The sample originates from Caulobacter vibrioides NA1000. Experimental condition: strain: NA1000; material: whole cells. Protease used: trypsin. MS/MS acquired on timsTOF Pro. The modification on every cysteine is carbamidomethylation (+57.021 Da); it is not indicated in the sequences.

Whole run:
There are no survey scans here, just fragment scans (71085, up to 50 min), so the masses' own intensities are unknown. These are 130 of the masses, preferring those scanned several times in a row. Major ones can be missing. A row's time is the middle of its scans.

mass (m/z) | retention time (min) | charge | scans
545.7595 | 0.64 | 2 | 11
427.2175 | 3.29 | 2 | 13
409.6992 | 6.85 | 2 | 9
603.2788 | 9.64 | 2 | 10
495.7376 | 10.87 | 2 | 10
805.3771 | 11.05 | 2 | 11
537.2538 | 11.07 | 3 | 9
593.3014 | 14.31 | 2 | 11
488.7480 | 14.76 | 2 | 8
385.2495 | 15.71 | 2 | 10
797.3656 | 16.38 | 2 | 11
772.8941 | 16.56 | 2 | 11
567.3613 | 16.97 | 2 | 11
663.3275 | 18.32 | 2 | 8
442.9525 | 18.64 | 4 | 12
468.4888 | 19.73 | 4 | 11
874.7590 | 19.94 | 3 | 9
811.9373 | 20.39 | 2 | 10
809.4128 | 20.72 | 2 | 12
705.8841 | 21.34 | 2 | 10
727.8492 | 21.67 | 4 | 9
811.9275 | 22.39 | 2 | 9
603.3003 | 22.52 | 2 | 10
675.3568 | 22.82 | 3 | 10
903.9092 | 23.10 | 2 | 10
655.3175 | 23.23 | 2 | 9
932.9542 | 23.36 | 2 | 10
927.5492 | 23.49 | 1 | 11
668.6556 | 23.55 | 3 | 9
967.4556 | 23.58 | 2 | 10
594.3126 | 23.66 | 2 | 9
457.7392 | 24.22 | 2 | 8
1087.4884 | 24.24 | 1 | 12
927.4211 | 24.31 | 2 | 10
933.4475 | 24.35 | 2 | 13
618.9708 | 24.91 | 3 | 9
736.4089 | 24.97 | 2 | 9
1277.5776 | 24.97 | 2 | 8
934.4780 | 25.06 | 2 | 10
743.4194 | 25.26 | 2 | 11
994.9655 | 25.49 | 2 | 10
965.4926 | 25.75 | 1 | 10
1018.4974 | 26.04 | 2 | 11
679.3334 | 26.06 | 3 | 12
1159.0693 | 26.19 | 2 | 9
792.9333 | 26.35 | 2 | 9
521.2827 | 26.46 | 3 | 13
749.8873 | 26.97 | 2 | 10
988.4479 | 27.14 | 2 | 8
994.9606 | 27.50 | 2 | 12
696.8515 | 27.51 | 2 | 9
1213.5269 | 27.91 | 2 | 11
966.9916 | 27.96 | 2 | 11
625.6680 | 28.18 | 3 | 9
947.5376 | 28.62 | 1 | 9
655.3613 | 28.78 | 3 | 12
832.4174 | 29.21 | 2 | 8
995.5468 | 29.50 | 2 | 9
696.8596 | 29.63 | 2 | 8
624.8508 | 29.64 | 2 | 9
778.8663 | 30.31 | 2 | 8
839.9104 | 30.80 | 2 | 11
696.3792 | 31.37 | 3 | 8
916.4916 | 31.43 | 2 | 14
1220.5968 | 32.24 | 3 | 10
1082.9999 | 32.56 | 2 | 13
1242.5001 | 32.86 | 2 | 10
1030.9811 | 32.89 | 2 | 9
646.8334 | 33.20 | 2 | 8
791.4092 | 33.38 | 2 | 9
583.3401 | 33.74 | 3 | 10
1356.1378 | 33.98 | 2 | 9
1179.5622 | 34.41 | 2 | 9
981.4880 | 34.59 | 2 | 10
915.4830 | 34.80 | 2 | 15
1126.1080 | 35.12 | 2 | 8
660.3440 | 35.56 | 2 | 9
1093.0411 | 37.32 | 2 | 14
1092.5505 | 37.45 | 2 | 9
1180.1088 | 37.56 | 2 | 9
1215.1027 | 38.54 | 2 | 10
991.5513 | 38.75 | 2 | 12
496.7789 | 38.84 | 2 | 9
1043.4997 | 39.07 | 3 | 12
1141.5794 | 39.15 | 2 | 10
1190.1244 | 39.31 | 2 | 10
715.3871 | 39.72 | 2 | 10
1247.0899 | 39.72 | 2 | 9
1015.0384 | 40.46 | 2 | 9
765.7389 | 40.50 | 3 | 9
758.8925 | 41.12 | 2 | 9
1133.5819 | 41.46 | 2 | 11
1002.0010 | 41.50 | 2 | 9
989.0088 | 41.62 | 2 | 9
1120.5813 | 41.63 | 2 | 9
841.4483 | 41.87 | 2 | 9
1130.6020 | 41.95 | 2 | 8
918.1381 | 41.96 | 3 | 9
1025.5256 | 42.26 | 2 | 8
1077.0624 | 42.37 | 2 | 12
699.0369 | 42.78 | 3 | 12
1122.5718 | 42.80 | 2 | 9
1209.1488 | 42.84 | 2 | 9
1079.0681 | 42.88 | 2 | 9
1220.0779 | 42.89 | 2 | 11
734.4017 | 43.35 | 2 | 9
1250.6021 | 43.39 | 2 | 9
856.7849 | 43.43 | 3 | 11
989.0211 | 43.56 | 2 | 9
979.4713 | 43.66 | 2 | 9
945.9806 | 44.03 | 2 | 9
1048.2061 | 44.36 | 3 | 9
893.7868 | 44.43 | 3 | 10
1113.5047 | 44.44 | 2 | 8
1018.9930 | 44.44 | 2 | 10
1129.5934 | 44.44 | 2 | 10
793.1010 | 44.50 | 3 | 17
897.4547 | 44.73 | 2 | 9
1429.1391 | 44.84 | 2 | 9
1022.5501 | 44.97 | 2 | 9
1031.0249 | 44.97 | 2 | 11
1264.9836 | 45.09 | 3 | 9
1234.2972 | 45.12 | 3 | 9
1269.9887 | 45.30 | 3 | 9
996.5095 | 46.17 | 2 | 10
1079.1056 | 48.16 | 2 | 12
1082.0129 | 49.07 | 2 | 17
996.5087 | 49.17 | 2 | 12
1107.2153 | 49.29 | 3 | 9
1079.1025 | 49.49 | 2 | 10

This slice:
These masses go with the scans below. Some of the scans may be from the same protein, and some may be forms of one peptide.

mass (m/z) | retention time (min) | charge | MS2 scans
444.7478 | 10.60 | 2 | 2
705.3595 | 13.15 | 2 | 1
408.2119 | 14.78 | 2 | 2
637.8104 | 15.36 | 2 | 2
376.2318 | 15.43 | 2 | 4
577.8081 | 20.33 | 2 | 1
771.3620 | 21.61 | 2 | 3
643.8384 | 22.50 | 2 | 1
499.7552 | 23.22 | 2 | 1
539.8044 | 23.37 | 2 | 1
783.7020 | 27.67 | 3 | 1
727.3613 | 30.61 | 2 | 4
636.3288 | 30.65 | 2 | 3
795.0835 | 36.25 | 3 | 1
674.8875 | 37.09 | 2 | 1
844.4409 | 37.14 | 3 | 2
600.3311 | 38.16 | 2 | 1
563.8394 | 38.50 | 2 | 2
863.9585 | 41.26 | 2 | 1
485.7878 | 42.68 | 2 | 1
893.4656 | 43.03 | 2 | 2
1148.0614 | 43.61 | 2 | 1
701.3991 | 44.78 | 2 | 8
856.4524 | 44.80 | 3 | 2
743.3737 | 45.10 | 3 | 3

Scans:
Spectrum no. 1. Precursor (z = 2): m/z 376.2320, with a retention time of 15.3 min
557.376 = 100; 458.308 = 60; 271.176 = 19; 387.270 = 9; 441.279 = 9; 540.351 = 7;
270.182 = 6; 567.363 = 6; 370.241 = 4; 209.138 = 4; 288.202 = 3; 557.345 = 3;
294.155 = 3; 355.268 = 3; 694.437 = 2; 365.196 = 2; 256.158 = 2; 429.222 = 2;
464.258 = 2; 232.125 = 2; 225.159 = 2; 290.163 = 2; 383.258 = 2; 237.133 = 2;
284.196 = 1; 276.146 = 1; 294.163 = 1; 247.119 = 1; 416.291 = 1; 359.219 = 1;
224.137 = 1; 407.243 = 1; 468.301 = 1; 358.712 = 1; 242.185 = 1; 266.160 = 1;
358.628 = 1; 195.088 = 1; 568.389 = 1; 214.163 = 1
Interpretation: GHVAVIR
Probability: 0.99
Protein: ADP-heptose--LPS heptosyltransferase (CCNA_01103, A0A0H3C7B3)
Annotation:
m/z 195.088: b2
m/z 209.138: internal HV-CO
m/z 237.133: internal HV
m/z 266.160: a3
m/z 270.182: internal VAV
m/z 271.176: y2-NH3
m/z 276.146: b3-H2O
m/z 284.196: internal AVI
m/z 288.202: y2
m/z 294.155: b3
m/z 365.196: b4
m/z 370.241: y3-NH3
m/z 387.270: y3
m/z 407.243: internal HVAV
m/z 441.279: y4-NH3
m/z 458.308: y4
m/z 464.258: b5
m/z 540.351: y5-NH3
m/z 557.376: y5
m/z 694.437: y6

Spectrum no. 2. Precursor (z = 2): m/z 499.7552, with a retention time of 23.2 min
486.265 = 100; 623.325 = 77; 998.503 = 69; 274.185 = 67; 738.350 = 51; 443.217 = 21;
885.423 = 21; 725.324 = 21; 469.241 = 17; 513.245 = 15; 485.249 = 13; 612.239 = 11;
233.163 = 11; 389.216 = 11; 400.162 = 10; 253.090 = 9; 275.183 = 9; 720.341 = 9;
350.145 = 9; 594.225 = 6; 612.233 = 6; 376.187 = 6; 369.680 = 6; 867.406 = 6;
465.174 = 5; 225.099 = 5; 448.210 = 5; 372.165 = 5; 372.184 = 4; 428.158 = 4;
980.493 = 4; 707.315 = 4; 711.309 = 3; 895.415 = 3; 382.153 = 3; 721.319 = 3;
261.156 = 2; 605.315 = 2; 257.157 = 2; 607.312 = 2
Interpretation: LFDHPDVR
Probability: 0.99
Protein: 3-methylmercaptopropionyl-CoA dehydrogenase (CCNA_03504, A0A0H3CCF5)
Annotation:
m/z 225.099: internal DH-CO
m/z 233.163: a2
m/z 253.090: internal DH
m/z 257.157: y2-NH3
m/z 261.156: b2
m/z 274.185: y2
m/z 350.145: internal DHP
m/z 369.680: y6++
m/z 372.184: y3-NH3
m/z 376.187: b3
m/z 389.216: y3
m/z 400.162: internal FDH
m/z 443.217: y7++
m/z 465.174: internal DHPD
m/z 469.241: y4-NH3
m/z 485.249: a4
m/z 486.265: y4
m/z 513.245: b4
m/z 605.315: y5-H2O
m/z 623.325: y5
m/z 707.315: b6-H2O
m/z 720.341: y6-H2O
m/z 721.319: y6-NH3
m/z 725.324: b6
m/z 738.350: y6
m/z 867.406: y7-H2O
m/z 885.423: y7
m/z 998.503: precursor

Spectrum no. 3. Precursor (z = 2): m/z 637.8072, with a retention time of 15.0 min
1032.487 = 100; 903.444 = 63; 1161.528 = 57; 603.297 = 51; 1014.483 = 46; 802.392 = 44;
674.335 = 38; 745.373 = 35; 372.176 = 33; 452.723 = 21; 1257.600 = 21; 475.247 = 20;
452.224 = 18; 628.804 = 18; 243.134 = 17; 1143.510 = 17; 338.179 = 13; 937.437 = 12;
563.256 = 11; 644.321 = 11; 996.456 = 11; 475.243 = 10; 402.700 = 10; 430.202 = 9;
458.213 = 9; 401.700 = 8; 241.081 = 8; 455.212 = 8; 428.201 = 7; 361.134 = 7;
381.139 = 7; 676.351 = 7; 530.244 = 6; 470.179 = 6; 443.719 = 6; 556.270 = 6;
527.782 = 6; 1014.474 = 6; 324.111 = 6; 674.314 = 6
Interpretation: IEETGAAQHYR
Probability: 0.99
Protein: 3-methylmercaptopropionyl-CoA dehydrogenase (CCNA_03504, A0A0H3CCF5)
Annotation:
m/z 243.134: b2
m/z 338.179: y2
m/z 372.176: b3
m/z 401.700: y7++
m/z 452.224: y8++
m/z 455.212: b4-H2O
m/z 458.213: y3-NH3
m/z 475.243: y3
m/z 530.244: b5
m/z 603.297: y4
m/z 628.804: precursor-H2O++
m/z 674.335: y5
m/z 745.373: y6
m/z 802.392: y7
m/z 903.444: y8
m/z 937.437: b9
m/z 1014.474: y9-H2O
m/z 1032.487: y9
m/z 1143.510: y10-H2O
m/z 1161.528: y10

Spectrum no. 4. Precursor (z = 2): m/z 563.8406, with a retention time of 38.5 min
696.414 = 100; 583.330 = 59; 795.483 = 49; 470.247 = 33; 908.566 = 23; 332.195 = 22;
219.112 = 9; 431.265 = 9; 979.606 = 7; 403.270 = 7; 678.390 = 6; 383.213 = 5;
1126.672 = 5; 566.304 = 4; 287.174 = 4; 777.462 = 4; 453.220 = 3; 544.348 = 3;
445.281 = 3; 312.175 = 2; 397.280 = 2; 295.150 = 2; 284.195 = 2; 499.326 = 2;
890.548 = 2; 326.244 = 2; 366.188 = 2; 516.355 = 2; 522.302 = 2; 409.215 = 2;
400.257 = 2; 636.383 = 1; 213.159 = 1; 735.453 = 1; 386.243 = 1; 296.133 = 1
Interpretation: FALVLLSAHR
Probability: 0.99
Protein: DNA-directed RNA polymerase subunit omega (rpoZ, B8H618)
Annotation:
m/z 213.159: internal LV
m/z 219.112: b2
m/z 284.195: internal ALV
m/z 295.150: y2-NH3
m/z 296.133: internal SAH
m/z 312.175: y2
m/z 326.244: internal LVL
m/z 332.195: b3
m/z 366.188: y3-NH3
m/z 383.213: y3
m/z 397.280: internal ALVL
m/z 403.270: a4
m/z 431.265: b4
m/z 453.220: y4-NH3
m/z 470.247: y4
m/z 516.355: a5
m/z 544.348: b5
m/z 566.304: y5-NH3
m/z 583.330: y5
m/z 696.414: y6
m/z 795.483: y7
m/z 890.548: y8-H2O
m/z 908.566: y8
m/z 979.606: y9
m/z 1126.672: precursor

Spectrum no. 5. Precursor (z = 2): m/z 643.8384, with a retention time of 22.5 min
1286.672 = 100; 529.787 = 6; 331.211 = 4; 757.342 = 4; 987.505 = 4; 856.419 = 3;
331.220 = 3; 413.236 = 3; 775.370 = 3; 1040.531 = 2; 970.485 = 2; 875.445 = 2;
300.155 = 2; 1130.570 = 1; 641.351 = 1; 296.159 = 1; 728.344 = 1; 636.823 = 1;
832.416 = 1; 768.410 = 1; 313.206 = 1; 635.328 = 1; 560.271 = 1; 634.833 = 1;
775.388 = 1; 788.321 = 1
Interpretation: VEALVEEADRR
Probability: 0.99
Protein: citrate synthase (unknown stereospecificity) (CCNA_03758, A0A0H3CD20)
Annotation:
m/z 300.155: b3
m/z 331.220: y2
m/z 413.236: b4
m/z 529.787: y9++
m/z 634.833: precursor-H2O++
m/z 635.328: precursor-NH3++
m/z 641.351: b6
m/z 775.370: y6
m/z 856.419: y7-H2O
m/z 970.485: y8-NH3
m/z 1286.672: precursor

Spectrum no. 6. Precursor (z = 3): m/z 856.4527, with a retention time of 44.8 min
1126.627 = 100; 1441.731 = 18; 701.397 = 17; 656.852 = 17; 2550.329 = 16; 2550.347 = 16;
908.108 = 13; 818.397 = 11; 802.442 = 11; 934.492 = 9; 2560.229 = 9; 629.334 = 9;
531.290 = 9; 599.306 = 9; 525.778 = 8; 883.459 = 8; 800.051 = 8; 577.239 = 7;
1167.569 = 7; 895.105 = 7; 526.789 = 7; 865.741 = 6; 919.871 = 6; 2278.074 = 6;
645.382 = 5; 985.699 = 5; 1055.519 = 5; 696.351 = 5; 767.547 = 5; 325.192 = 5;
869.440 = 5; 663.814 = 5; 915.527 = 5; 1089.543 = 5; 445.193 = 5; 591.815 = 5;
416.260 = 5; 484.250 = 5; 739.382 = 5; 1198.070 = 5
Interpretation: AEKPDVLISDIEMPNLTGIDVAAR
Probability: 0.90
Protein: Two-component response regulator (CCNA_01208, A0A0H3C6S3)
Annotation:
m/z 416.260: y4
m/z 445.193: internal SDIE
m/z 525.778: b10-H2O++
m/z 531.290: y5
m/z 629.334: y12++
m/z 701.397: y7
m/z 802.442: y8
m/z 818.397: b15-NH3++
m/z 883.459: b16++
m/z 915.527: y9
m/z 1126.627: y11
m/z 1441.731: b13

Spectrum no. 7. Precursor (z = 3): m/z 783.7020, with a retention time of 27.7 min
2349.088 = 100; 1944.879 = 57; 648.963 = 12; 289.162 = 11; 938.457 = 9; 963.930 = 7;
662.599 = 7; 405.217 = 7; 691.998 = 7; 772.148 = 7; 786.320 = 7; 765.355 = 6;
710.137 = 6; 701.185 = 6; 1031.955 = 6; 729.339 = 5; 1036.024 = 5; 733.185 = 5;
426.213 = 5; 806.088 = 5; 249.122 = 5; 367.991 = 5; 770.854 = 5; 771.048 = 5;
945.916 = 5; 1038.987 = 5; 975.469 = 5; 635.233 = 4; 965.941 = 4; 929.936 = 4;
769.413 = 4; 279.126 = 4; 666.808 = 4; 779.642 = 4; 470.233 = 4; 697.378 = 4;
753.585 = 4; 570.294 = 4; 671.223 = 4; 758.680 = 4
Interpretation: FEKPASYTGEDSVEFHVHGGR
Probability: 0.90
Protein: tRNA modification GTPase MnmE (mnmE, B8GW34)
Annotation:
m/z 249.122: a2
m/z 289.162: y3
m/z 405.217: b3
m/z 426.213: y4
m/z 648.963: y18+++
m/z 770.854: b14++
m/z 938.457: y8
m/z 963.930: y18-H2O++
m/z 1944.879: y18
m/z 2349.088: precursor

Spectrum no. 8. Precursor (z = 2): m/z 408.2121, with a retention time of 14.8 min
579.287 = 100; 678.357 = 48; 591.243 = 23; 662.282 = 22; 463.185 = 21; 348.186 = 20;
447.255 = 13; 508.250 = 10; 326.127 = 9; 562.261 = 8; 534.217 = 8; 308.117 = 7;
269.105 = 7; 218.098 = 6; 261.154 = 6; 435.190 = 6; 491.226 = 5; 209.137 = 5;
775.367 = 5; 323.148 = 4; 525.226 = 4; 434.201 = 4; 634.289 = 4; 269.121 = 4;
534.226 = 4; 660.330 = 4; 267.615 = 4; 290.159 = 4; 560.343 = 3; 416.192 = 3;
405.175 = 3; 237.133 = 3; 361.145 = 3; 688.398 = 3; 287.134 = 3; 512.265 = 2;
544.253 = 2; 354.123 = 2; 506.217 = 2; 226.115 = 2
Interpretation: HVAGFER
Probability: 0.99
Protein: 3-methylmercaptopropionyl-CoA dehydrogenase (CCNA_03504, A0A0H3CCF5)
Annotation:
m/z 209.137: a2
m/z 237.133: b2
m/z 287.134: y2-NH3
m/z 290.159: b3-H2O
m/z 405.175: internal AGFE
m/z 434.201: y3-NH3
m/z 491.226: y4-NH3
m/z 508.250: y4
m/z 512.265: b5
m/z 562.261: y5-NH3
m/z 579.287: y5
m/z 678.357: y6
Likely co-fragmented peptide: HMGHAGAIVSGGK, charge 3, m/z 407.88; its peaks: y3 261.154, b2 269.105, b3 326.127, y4 348.186, y5 447.255, b4 463.185, b5 534.226, y6 560.343, b6 591.243, b7 662.282, y8 688.398, b8 775.367

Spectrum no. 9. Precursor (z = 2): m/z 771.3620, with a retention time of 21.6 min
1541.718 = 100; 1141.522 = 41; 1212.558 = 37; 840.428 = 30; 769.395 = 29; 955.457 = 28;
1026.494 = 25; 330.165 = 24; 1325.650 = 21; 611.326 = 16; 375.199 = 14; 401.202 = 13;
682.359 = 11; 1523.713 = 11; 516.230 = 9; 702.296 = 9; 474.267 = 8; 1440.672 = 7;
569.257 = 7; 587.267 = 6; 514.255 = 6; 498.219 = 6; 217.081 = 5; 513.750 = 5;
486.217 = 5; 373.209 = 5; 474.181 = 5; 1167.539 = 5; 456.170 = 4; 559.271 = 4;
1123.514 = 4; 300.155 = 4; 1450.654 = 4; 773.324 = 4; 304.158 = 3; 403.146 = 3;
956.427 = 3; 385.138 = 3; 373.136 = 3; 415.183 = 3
Interpretation: TDIADADASAHVAER
Probability: 0.99
Protein: tRNA modification GTPase MnmE (mnmE, B8GW34)
Annotation:
m/z 217.081: b2
m/z 300.155: internal DIA
m/z 304.158: y2
m/z 330.165: b3
m/z 373.136: internal ADAD
m/z 373.209: a4
m/z 375.199: y3
m/z 401.202: b4
m/z 415.183: internal DIAD
m/z 474.267: y4
m/z 498.219: b5-H2O
m/z 513.750: y10++
m/z 514.255: y10++ isotope
m/z 516.230: b5
m/z 559.271: a6
m/z 569.257: b6-H2O
m/z 587.267: b6
m/z 611.326: y5
m/z 682.359: y6
m/z 702.296: b7
m/z 769.395: y7
m/z 773.324: b8
m/z 840.428: y8
m/z 955.457: y9
m/z 1026.494: y10
m/z 1123.514: y11-H2O
m/z 1141.522: y11
m/z 1212.558: y12
m/z 1325.650: y13
m/z 1440.672: y14
m/z 1541.718: precursor

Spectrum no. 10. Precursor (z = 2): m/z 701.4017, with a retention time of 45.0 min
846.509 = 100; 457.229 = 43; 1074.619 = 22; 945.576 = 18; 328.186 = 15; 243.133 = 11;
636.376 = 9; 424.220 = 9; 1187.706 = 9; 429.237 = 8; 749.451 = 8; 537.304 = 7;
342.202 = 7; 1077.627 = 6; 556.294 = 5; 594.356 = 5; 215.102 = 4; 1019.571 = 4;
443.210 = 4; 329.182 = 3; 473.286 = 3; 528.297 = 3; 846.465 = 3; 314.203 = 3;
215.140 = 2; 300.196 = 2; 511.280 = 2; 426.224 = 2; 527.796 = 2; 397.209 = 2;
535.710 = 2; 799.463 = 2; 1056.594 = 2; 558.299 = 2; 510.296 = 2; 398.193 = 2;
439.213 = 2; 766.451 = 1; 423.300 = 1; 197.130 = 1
Interpretation: DVIEVPLVLGGYK
Probability: 0.99
Protein: tRNA modification GTPase MnmE (mnmE, B8GW34)
Annotation:
m/z 197.130: internal VP
m/z 215.102: b2
m/z 215.140: internal IE-CO
m/z 243.133: internal IE
m/z 328.186: b3
m/z 342.202: internal VIE
m/z 424.220: y4
m/z 429.237: a4
m/z 439.213: b4-H2O
m/z 457.229: b4
m/z 473.286: y9++
m/z 537.304: y5
m/z 556.294: b5
m/z 594.356: y11++
m/z 636.376: y6
m/z 749.451: y7
m/z 846.509: y8
m/z 945.576: y9
m/z 1074.619: y10
m/z 1187.706: y11

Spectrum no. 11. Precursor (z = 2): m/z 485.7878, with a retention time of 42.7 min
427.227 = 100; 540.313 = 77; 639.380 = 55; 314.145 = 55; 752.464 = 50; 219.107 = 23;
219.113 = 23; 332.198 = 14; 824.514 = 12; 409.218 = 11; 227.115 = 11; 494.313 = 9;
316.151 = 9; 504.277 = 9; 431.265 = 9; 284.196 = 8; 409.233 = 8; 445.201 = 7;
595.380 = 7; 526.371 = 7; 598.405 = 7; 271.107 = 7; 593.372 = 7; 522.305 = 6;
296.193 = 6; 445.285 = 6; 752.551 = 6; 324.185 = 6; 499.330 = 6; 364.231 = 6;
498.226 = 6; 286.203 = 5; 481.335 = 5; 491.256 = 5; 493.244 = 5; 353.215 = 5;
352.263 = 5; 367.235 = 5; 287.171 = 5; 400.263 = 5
Against scan 4, this peptide measures about 156.11 Da lighter. Recurring here: that scan's b2, b3 and b4. Moved by the same mass: scan 4's y3 to 227.115 (y2 here), y4 to 314.145 (y3 here), y5 to 427.227 (y4 here), y6 to 540.313 (y5 here), y7 to 639.380 (y6 here).
Interpretation: FALVLLSAH
Probability: 0.99
Protein: DNA-directed RNA polymerase subunit omega (rpoZ, B8H618)
Annotation:
m/z 219.113: b2
m/z 227.115: y2
m/z 284.196: internal ALV
m/z 314.145: y3
m/z 332.198: b3
m/z 409.218: y4-H2O
m/z 427.227: y4
m/z 431.265: b4
m/z 522.305: y5-H2O
m/z 540.313: y5
m/z 639.380: y6
m/z 752.464: y7

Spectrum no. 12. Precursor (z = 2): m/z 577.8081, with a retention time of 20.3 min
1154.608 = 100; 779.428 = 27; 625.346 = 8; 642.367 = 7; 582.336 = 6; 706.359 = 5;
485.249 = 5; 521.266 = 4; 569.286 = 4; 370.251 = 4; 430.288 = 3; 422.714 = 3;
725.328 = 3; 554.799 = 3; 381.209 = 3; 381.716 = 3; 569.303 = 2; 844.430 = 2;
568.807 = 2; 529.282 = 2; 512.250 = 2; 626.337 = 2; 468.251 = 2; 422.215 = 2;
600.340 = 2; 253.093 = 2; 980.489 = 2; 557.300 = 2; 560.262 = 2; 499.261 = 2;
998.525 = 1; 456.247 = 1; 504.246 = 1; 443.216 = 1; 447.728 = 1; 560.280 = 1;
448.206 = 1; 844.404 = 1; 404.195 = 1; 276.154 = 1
Compared with scan 2, this peptide measures about 156.11 Da heavier. Recurring here: that scan's b6. Moved by the same mass, divided by the ion's charge: scan 2's y2 to 430.288 (y3 here), y4 to 642.367 (y5 here), y5 to 779.428 (y6 here), y6++ to 447.728 (y7++ here), y7++ to 521.266 (y8++ here).
Interpretation: LFDHPDVRR
Probability: 0.99
Protein: 3-methylmercaptopropionyl-CoA dehydrogenase (CCNA_03504, A0A0H3CCF5)
Annotation:
m/z 381.209: y6-H2O++
m/z 430.288: y3
m/z 447.728: y7++
m/z 521.266: y8++
m/z 568.807: precursor-H2O++
m/z 625.346: y5-NH3
m/z 642.367: y5
m/z 725.328: b6
m/z 779.428: y6
m/z 980.489: b8
m/z 1154.608: precursor

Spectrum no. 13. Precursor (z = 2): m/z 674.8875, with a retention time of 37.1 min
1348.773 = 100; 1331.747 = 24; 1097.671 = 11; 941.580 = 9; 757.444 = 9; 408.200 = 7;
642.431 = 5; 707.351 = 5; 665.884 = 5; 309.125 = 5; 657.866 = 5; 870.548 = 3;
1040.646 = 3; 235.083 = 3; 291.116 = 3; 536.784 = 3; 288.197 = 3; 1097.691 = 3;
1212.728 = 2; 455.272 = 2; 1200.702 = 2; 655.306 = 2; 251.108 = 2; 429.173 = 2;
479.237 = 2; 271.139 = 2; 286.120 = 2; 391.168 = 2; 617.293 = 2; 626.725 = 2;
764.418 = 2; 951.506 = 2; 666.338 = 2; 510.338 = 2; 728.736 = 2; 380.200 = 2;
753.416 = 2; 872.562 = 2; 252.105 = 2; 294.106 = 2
Interpretation: HNGVALDAALVLR
Probability: 0.99
Protein: tRNA modification GTPase MnmE (mnmE, B8GW34)
Annotation:
m/z 235.083: b2-NH3
m/z 252.105: b2
m/z 271.139: internal NGV
m/z 291.116: b3-H2O
m/z 391.168: b4-NH3
m/z 408.200: b4
m/z 479.237: b5
m/z 642.431: y6
m/z 665.884: precursor-H2O++
m/z 707.351: b7
m/z 870.548: y8
m/z 941.580: y9
m/z 1040.646: y10
m/z 1097.671: y11
m/z 1348.773: precursor

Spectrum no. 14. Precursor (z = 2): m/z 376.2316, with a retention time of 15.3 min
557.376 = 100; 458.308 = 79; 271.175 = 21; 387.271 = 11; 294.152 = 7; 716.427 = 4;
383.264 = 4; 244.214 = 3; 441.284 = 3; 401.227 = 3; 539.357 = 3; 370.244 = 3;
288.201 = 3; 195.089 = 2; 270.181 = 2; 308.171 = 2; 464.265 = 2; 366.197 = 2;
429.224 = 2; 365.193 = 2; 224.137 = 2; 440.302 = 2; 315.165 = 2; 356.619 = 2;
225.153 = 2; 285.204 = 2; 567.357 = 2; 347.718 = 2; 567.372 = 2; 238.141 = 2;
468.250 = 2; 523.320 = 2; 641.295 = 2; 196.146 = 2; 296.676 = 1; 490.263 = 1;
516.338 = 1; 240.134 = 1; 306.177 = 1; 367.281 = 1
Same precursor as scan 1 and at about the same time. Recurring here: that scan's b2, b3, b4, b5, y2, y3, y4 and y5.
Interpretation: GHVAVIR
Probability: 0.99
Protein: ADP-heptose--LPS heptosyltransferase (CCNA_01103, A0A0H3C7B3)
Annotation:
m/z 195.089: b2
m/z 270.181: internal VAV
m/z 271.175: y2-NH3
m/z 288.201: y2
m/z 294.152: b3
m/z 308.171: internal HVA
m/z 347.718: y6++
m/z 365.193: b4
m/z 370.244: y3-NH3
m/z 383.264: internal VAVI
m/z 387.271: y3
m/z 441.284: y4-NH3
m/z 458.308: y4
m/z 464.265: b5
m/z 557.376: y5

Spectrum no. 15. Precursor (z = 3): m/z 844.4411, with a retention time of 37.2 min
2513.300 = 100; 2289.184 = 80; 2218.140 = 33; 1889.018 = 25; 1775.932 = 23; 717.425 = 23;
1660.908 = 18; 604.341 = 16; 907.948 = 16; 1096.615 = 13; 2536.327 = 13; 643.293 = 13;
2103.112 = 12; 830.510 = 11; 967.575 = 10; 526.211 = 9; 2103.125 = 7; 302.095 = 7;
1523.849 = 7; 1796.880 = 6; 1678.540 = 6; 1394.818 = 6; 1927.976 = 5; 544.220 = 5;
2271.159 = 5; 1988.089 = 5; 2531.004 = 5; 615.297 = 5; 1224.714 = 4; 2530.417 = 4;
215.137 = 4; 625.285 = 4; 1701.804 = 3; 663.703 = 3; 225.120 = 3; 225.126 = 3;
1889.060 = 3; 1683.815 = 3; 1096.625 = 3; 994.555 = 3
Interpretation: EIADDVIDHEGLKEHLISTLQR
Probability: 0.99
Protein: DNA-directed RNA polymerase subunit omega (rpoZ, B8H618)
Annotation:
m/z 215.137: a2
m/z 225.126: b2-H2O
m/z 302.095: internal ADD
m/z 526.211: b5-H2O
m/z 544.220: b5
m/z 604.341: y5
m/z 615.297: a6
m/z 625.285: b6-H2O
m/z 643.293: b6
m/z 717.425: y6
m/z 830.510: y7
m/z 907.948: b16++
m/z 967.575: y8
m/z 994.555: y17++
m/z 1096.615: y9
m/z 1224.714: y10
m/z 1394.818: y12
m/z 1523.849: y13
m/z 1660.908: y14
m/z 1683.815: b15-H2O
m/z 1701.804: b15
m/z 1775.932: y15
m/z 1796.880: b16-H2O
m/z 1889.018: y16
m/z 1927.976: b17
m/z 1988.089: y17
m/z 2103.125: y18
m/z 2218.140: y19
m/z 2271.159: y20-H2O
m/z 2289.184: y20

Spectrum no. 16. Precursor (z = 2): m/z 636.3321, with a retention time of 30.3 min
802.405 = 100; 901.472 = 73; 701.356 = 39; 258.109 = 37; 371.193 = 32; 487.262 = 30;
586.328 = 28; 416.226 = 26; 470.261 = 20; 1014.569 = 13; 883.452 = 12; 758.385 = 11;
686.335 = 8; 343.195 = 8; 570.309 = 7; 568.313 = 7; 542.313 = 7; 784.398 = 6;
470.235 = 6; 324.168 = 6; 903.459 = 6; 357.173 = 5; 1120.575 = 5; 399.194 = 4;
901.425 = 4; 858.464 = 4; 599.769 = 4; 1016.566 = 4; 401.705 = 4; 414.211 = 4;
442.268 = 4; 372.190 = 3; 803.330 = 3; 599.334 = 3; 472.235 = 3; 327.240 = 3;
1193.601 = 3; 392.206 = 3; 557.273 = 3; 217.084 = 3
Interpretation: DAAIVTDVAGT(-18.01)TR
Probability: 0.45
Next best: DAAIVTDVAGTT(-18.01)R (prob. 0.45)
Protein: tRNA modification GTPase MnmE (mnmE, B8GW34)
Annotation (top candidate):
m/z 217.084: internal TD
m/z 258.109: b3
m/z 343.195: a4
m/z 371.193: b4
m/z 399.194: y4-NH3
m/z 401.705: y8++
m/z 416.226: y4
m/z 442.268: a5
m/z 470.235: y5-NH3
m/z 470.261: b5
m/z 487.262: y5
m/z 570.309: y12-NH3++
m/z 586.328: y6
m/z 686.335: b7
m/z 701.356: y7
m/z 784.398: y8-H2O
m/z 802.405: y8
m/z 901.472: y9

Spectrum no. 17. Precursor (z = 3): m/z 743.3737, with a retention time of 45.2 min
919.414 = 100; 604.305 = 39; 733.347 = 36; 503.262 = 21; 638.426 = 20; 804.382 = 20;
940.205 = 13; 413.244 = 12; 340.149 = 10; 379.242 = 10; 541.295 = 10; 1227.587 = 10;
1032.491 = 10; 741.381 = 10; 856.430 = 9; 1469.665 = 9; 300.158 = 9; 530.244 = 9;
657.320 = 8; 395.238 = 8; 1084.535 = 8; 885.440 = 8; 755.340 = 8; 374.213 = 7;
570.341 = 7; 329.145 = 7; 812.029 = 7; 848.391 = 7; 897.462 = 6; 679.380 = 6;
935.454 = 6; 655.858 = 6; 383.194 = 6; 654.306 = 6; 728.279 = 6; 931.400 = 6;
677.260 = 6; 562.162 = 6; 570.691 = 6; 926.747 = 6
Interpretation: LDLAQAEGVADLIDAETEAQR
Probability: 0.99
Protein: tRNA modification GTPase MnmE (mnmE, B8GW34)
Annotation:
m/z 300.158: internal DLA
m/z 329.145: internal QAE
m/z 374.213: y3
m/z 413.244: b4
m/z 503.262: y4
m/z 541.295: b5
m/z 604.305: y5
m/z 657.320: y12-H2O++
m/z 733.347: y6
m/z 741.381: b7
m/z 804.382: y7
m/z 897.462: b9
m/z 919.414: y8
m/z 935.454: y18-NH3++
m/z 1032.491: y9

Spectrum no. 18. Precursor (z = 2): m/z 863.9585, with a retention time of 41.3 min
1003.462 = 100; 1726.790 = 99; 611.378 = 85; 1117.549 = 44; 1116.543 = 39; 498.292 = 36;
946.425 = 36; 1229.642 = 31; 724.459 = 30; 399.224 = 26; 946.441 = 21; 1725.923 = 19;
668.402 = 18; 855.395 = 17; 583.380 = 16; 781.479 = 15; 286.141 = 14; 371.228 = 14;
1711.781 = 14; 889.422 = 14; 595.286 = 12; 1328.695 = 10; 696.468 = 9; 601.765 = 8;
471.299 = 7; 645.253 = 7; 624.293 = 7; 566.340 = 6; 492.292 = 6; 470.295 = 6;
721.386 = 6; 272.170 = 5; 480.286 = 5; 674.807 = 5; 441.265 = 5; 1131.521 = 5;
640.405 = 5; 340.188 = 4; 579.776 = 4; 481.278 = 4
Interpretation: GLDIVIIGGPQESAMAR
Probability: 0.90
Protein: ADP-heptose--LPS heptosyltransferase (CCNA_01103, A0A0H3C7B3)
Annotation:
m/z 286.141: b3
m/z 371.228: a4
m/z 399.224: b4
m/z 470.295: a5
m/z 480.286: b5-H2O
m/z 498.292: b5
m/z 583.380: a6
m/z 611.378: b6
m/z 696.468: a7
m/z 721.386: y14++
m/z 724.459: b7
m/z 781.479: b8
m/z 889.422: y8
m/z 946.441: y9
m/z 1003.462: y10
m/z 1116.543: y11
m/z 1117.549: y11 isotope
m/z 1229.642: y12
m/z 1328.695: y13

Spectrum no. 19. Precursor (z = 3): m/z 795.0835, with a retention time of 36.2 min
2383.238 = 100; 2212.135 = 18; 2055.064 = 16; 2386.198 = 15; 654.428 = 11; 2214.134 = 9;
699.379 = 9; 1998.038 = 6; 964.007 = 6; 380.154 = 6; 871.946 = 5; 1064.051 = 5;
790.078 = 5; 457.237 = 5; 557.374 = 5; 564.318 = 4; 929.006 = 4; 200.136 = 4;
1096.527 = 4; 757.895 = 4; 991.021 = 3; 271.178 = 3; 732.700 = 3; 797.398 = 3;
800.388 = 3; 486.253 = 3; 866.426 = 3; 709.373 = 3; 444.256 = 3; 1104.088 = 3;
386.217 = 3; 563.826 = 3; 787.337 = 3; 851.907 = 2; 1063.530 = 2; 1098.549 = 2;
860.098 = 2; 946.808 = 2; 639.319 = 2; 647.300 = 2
Interpretation: GISAGAALMVDRDN(+0.98)DKNPVVALR
Probability: 0.45
Next best: GISAGAALMVDRDNDKN(+0.98)PVVALR (prob. 0.40)
Protein: DNA-directed RNA polymerase subunit omega (rpoZ, B8H618)
Annotation (top candidate):
m/z 271.178: y2-NH3
m/z 457.237: b6
m/z 557.374: y5
m/z 654.428: y6
m/z 699.379: y12++
m/z 709.373: y20+++
m/z 871.946: y15++
m/z 964.007: y17++
m/z 991.021: y18-NH3++
m/z 1098.549: y21-NH3++
m/z 1998.038: y18
m/z 2055.064: y19
m/z 2383.238: precursor

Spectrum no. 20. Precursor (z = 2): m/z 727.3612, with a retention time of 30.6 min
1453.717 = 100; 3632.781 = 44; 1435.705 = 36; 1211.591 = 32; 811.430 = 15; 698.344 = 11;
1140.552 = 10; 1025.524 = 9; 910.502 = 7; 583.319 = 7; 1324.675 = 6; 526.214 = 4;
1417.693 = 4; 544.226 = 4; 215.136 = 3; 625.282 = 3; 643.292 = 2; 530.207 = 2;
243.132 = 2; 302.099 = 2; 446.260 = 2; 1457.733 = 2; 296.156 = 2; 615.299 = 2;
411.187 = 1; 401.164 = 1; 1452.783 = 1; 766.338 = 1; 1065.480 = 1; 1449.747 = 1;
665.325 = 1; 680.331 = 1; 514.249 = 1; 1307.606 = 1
Against scan 15, the neutral mass is about 1077.59 Da lighter. Shared peaks include that scan's b5 and b6. Shifted by that mass: that scan's y13 to 446.260 (y4 here), y14 to 583.319 (y5 here), y15 to 698.344 (y6 here), y16 to 811.430 (y7 here), y17 to 910.502 (y8 here).
Interpretation: EIADDVIDHEGLK
Probability: 0.99
Protein: DNA-directed RNA polymerase subunit omega (rpoZ, B8H618)
Annotation:
m/z 215.136: a2
m/z 243.132: b2
m/z 302.099: internal ADD
m/z 401.164: internal ADDV
m/z 411.187: b4-H2O
m/z 446.260: y4
m/z 526.214: b5-H2O
m/z 544.226: b5
m/z 583.319: y5
m/z 615.299: a6
m/z 625.282: b6-H2O
m/z 643.292: b6
m/z 680.331: y6-H2O
m/z 698.344: y6
m/z 811.430: y7
m/z 910.502: y8
m/z 1025.524: y9
m/z 1140.552: y10
m/z 1211.591: y11
m/z 1307.606: b12
m/z 1324.675: y12
m/z 1453.717: precursor

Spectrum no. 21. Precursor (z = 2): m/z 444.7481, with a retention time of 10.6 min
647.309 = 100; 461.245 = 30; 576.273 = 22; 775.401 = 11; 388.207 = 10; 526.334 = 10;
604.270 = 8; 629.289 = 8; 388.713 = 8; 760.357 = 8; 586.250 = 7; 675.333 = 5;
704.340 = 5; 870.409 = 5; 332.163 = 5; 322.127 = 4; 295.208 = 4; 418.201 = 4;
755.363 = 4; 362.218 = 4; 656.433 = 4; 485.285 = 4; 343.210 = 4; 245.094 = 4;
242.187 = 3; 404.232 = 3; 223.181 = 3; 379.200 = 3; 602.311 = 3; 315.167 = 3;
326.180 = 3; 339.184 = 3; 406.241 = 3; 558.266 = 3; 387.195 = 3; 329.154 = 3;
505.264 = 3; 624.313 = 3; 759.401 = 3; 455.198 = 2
Interpretation: LKADGAGTR
Probability: 0.99
Protein: Two-component response regulator (CCNA_01208, A0A0H3C6S3)
Annotation:
m/z 242.187: b2
m/z 295.208: b3-H2O
m/z 315.167: internal KAD
m/z 379.200: y8-H2O++
m/z 387.195: y4-NH3
m/z 388.207: y8++
m/z 404.232: y4
m/z 461.245: y5
m/z 558.266: y6-H2O
m/z 576.273: y6
m/z 629.289: y7-H2O
m/z 647.309: y7
m/z 775.401: y8

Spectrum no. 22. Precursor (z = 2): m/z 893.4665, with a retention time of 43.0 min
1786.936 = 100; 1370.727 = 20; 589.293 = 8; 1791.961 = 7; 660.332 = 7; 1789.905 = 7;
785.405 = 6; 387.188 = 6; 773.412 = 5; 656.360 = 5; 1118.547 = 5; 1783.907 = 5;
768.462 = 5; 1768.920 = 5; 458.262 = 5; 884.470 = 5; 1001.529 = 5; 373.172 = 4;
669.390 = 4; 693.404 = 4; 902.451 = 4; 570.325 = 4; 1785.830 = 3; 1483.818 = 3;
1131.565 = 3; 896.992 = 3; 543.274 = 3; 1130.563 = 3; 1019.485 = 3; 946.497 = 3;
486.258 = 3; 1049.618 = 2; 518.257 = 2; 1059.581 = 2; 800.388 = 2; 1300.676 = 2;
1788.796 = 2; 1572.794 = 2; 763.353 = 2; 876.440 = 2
Interpretation: ALSDVGLEVELAAEDVR
Probability: 0.99
Protein: tRNA modification GTPase MnmE (mnmE, B8GW34)
Annotation:
m/z 387.188: b4
m/z 458.262: a5
m/z 486.258: b5
m/z 518.257: y4
m/z 543.274: b6
m/z 589.293: y5
m/z 656.360: b7
m/z 660.332: y6
m/z 773.412: y7
m/z 785.405: b8
m/z 884.470: b9
m/z 902.451: y8
m/z 1001.529: y9
m/z 1130.563: y10
m/z 1131.565: y10 isotope
m/z 1300.676: y12
Likely co-fragmented peptide: KAVEAAVVEEAAAMLER, charge 2, m/z 893.97; its peaks: b6 570.325, b7 669.390, b8 768.462, y9 1019.485, y10 1118.547

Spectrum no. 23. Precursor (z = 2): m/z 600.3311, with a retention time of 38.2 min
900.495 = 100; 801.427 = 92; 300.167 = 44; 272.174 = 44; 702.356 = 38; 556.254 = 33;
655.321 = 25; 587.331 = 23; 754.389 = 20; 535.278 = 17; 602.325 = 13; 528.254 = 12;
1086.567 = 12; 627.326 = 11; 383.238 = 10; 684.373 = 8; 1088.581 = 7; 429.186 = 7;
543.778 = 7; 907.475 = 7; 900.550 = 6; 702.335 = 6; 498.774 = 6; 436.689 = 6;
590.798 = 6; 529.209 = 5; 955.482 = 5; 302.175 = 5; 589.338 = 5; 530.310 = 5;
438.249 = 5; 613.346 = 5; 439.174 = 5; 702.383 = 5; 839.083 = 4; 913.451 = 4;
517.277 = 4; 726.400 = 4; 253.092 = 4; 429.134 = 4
Interpretation: LWVVDGFHVK
Probability: 0.99
Protein: tRNA modification GTPase MnmE (mnmE, B8GW34)
Annotation:
m/z 272.174: a2
m/z 300.167: b2
m/z 383.238: y3
m/z 530.310: y4
m/z 535.278: y9-NH3++
m/z 587.331: y5
m/z 613.346: b5
m/z 702.356: y6
m/z 801.427: y7
m/z 900.495: y8
m/z 1086.567: y9

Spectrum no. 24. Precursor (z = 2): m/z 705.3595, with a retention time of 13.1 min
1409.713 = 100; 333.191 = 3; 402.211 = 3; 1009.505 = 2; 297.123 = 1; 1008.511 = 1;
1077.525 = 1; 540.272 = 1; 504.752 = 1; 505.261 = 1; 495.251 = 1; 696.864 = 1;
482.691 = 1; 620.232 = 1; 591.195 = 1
Interpretation: ASSRPPPPATDSAR
Probability: 0.60
Protein: citrate synthase (unknown stereospecificity) (CCNA_03758, A0A0H3CD20), if the peptide is right
Annotation:
m/z 333.191: y3
m/z 402.211: b4
m/z 504.752: y10++
m/z 1008.511: y10
m/z 1077.525: b11
m/z 1409.713: precursor

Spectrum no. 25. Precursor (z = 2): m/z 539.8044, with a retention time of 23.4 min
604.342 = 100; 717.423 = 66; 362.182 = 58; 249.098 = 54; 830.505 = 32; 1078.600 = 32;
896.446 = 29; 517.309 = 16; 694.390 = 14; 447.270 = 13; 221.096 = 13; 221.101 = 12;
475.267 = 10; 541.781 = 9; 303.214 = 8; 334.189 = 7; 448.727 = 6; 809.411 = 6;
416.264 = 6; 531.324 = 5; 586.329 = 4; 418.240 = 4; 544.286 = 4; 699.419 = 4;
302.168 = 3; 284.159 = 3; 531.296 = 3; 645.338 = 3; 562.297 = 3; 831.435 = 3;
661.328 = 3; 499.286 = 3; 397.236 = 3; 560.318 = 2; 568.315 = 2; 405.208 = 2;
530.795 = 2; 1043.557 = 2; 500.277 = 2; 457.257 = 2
Compared with scan 15, the neutral mass is about 1452.71 Da lighter. Shared peaks include that scan's y5, y6 and y7. Moved by the same mass: that scan's b15 to 249.098 (b2 here), b17 to 475.267 (b4 here).
Interpretation: (-18.01)-EHLISTLQR
Probability: 0.75
Protein: DNA-directed RNA polymerase subunit omega (rpoZ, B8H618), if the peptide is right
Annotation:
m/z 221.101: a2
m/z 249.098: b2
m/z 284.159: internal IST-H2O
m/z 302.168: internal IST
m/z 334.189: a3
m/z 362.182: b3
m/z 416.264: y3
m/z 447.270: a4
m/z 457.257: b4-H2O
m/z 475.267: b4
m/z 500.277: y4-NH3
m/z 517.309: y4
m/z 530.795: precursor-H2O++
m/z 531.296: precursor-NH3++
m/z 544.286: b5-H2O
m/z 562.297: b5
m/z 586.329: y5-H2O
m/z 604.342: y5
m/z 645.338: b6-H2O
m/z 699.419: y6-H2O
m/z 717.423: y6
m/z 830.505: y7
m/z 1078.600: precursor

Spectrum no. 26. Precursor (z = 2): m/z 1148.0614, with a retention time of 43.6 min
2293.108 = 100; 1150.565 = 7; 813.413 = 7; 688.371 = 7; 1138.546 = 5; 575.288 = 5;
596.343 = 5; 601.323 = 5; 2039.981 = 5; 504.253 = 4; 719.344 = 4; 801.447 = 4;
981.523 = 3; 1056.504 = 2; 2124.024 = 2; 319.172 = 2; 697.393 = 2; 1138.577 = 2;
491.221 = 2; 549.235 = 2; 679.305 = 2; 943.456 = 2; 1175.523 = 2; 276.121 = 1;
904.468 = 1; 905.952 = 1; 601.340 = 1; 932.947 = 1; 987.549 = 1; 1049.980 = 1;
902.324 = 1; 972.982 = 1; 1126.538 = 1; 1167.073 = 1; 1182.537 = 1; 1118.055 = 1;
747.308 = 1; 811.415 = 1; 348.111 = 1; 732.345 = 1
Interpretation: AIAPELSEAVWDAEPDPLTDR
Probability: 0.90
Protein: Two-component response regulator (CCNA_01208, A0A0H3C6S3)
Annotation:
m/z 601.323: y5
m/z 811.415: b8
m/z 813.413: y7
m/z 981.523: b10
m/z 2039.981: y18
Likely co-fragmented peptide: IGYASADQSWTESVLLAGQSGR, charge 2, m/z 1148.56; its peaks: y3 319.172, y5 504.253, y6 575.288, y7 688.371

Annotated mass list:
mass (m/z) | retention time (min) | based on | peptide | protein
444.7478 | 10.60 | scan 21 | LKADGAGTR | Two-component response regulator (A0A0H3C6S3)
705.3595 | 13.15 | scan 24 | ASSRPPPPATDSAR (uncertain) | citrate synthase (unknown stereospecificity) (A0A0H3CD20), if the peptide is right
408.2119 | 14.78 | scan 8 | HVAGFER | 3-methylmercaptopropionyl-CoA dehydrogenase (A0A0H3CCF5)
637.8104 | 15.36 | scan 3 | IEETGAAQHYR | 3-methylmercaptopropionyl-CoA dehydrogenase (A0A0H3CCF5)
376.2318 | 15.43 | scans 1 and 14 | GHVAVIR | ADP-heptose--LPS heptosyltransferase (A0A0H3C7B3)
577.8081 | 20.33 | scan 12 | LFDHPDVRR | 3-methylmercaptopropionyl-CoA dehydrogenase (A0A0H3CCF5)
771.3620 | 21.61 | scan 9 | TDIADADASAHVAER | mnmE
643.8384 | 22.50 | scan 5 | VEALVEEADRR | citrate synthase (unknown stereospecificity) (A0A0H3CD20)
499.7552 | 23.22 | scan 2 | LFDHPDVR | 3-methylmercaptopropionyl-CoA dehydrogenase (A0A0H3CCF5)
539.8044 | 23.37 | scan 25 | (-18.01)-EHLISTLQR (uncertain) | rpoZ, if the peptide is right
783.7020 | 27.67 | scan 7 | FEKPASYTGEDSVEFHVHGGR | mnmE
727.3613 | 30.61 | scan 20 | EIADDVIDHEGLK | rpoZ
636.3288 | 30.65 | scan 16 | DAAIVTDVAGT(-18.01)TR (site uncertain) | mnmE
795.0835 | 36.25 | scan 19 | GISAGAALMVDRDN(+0.98)DKNPVVALR (site uncertain) | rpoZ
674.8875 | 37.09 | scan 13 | HNGVALDAALVLR | mnmE
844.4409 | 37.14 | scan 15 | EIADDVIDHEGLKEHLISTLQR | rpoZ
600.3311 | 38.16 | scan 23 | LWVVDGFHVK | mnmE
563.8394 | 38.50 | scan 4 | FALVLLSAHR | rpoZ
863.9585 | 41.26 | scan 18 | GLDIVIIGGPQESAMAR | ADP-heptose--LPS heptosyltransferase (A0A0H3C7B3)
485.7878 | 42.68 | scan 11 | FALVLLSAH | rpoZ
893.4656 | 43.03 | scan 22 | ALSDVGLEVELAAEDVR | mnmE
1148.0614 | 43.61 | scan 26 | AIAPELSEAVWDAEPDPLTDR | Two-component response regulator (A0A0H3C6S3)
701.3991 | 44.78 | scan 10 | DVIEVPLVLGGYK | mnmE
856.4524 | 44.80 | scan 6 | AEKPDVLISDIEMPNLTGIDVAAR | Two-component response regulator (A0A0H3C6S3)
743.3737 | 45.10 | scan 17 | LDLAQAEGVADLIDAETEAQR | mnmE

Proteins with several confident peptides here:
- Scans 1, 14 and 18: 2 peptides of ADP-heptose--LPS heptosyltransferase (CCNA_01103, A0A0H3C7B3). These scans cover residues 213-229 and 295-301 of its 323 residues.
- Scans 2, 3, 8 and 12: 4 peptides of 3-methylmercaptopropionyl-CoA dehydrogenase (CCNA_03504, A0A0H3CCF5). These scans cover residues 34-40, 350-358 and 432-442 of its 603 residues.
- Scans 4, 11, 15, 19 and 20: 5 peptides of DNA-directed RNA polymerase subunit omega (rpoZ, B8H618). These scans cover residues 17-26 and 29-73 of its 119 residues. Scan 25 may belong here too.
- Scans 6, 21 and 26: 3 peptides of Two-component response regulator (CCNA_01208, A0A0H3C6S3). These scans cover residues 45-77 and 124-144 of its 201 residues.
- Scans 7, 9, 10, 13, 16, 17, 22 and 23: 8 peptides of tRNA modification GTPase MnmE (mnmE, B8GW34). These scans cover residues 51-84, 117-137, 236-261, 296-305, 325-339 and 400-416 of its 446 residues.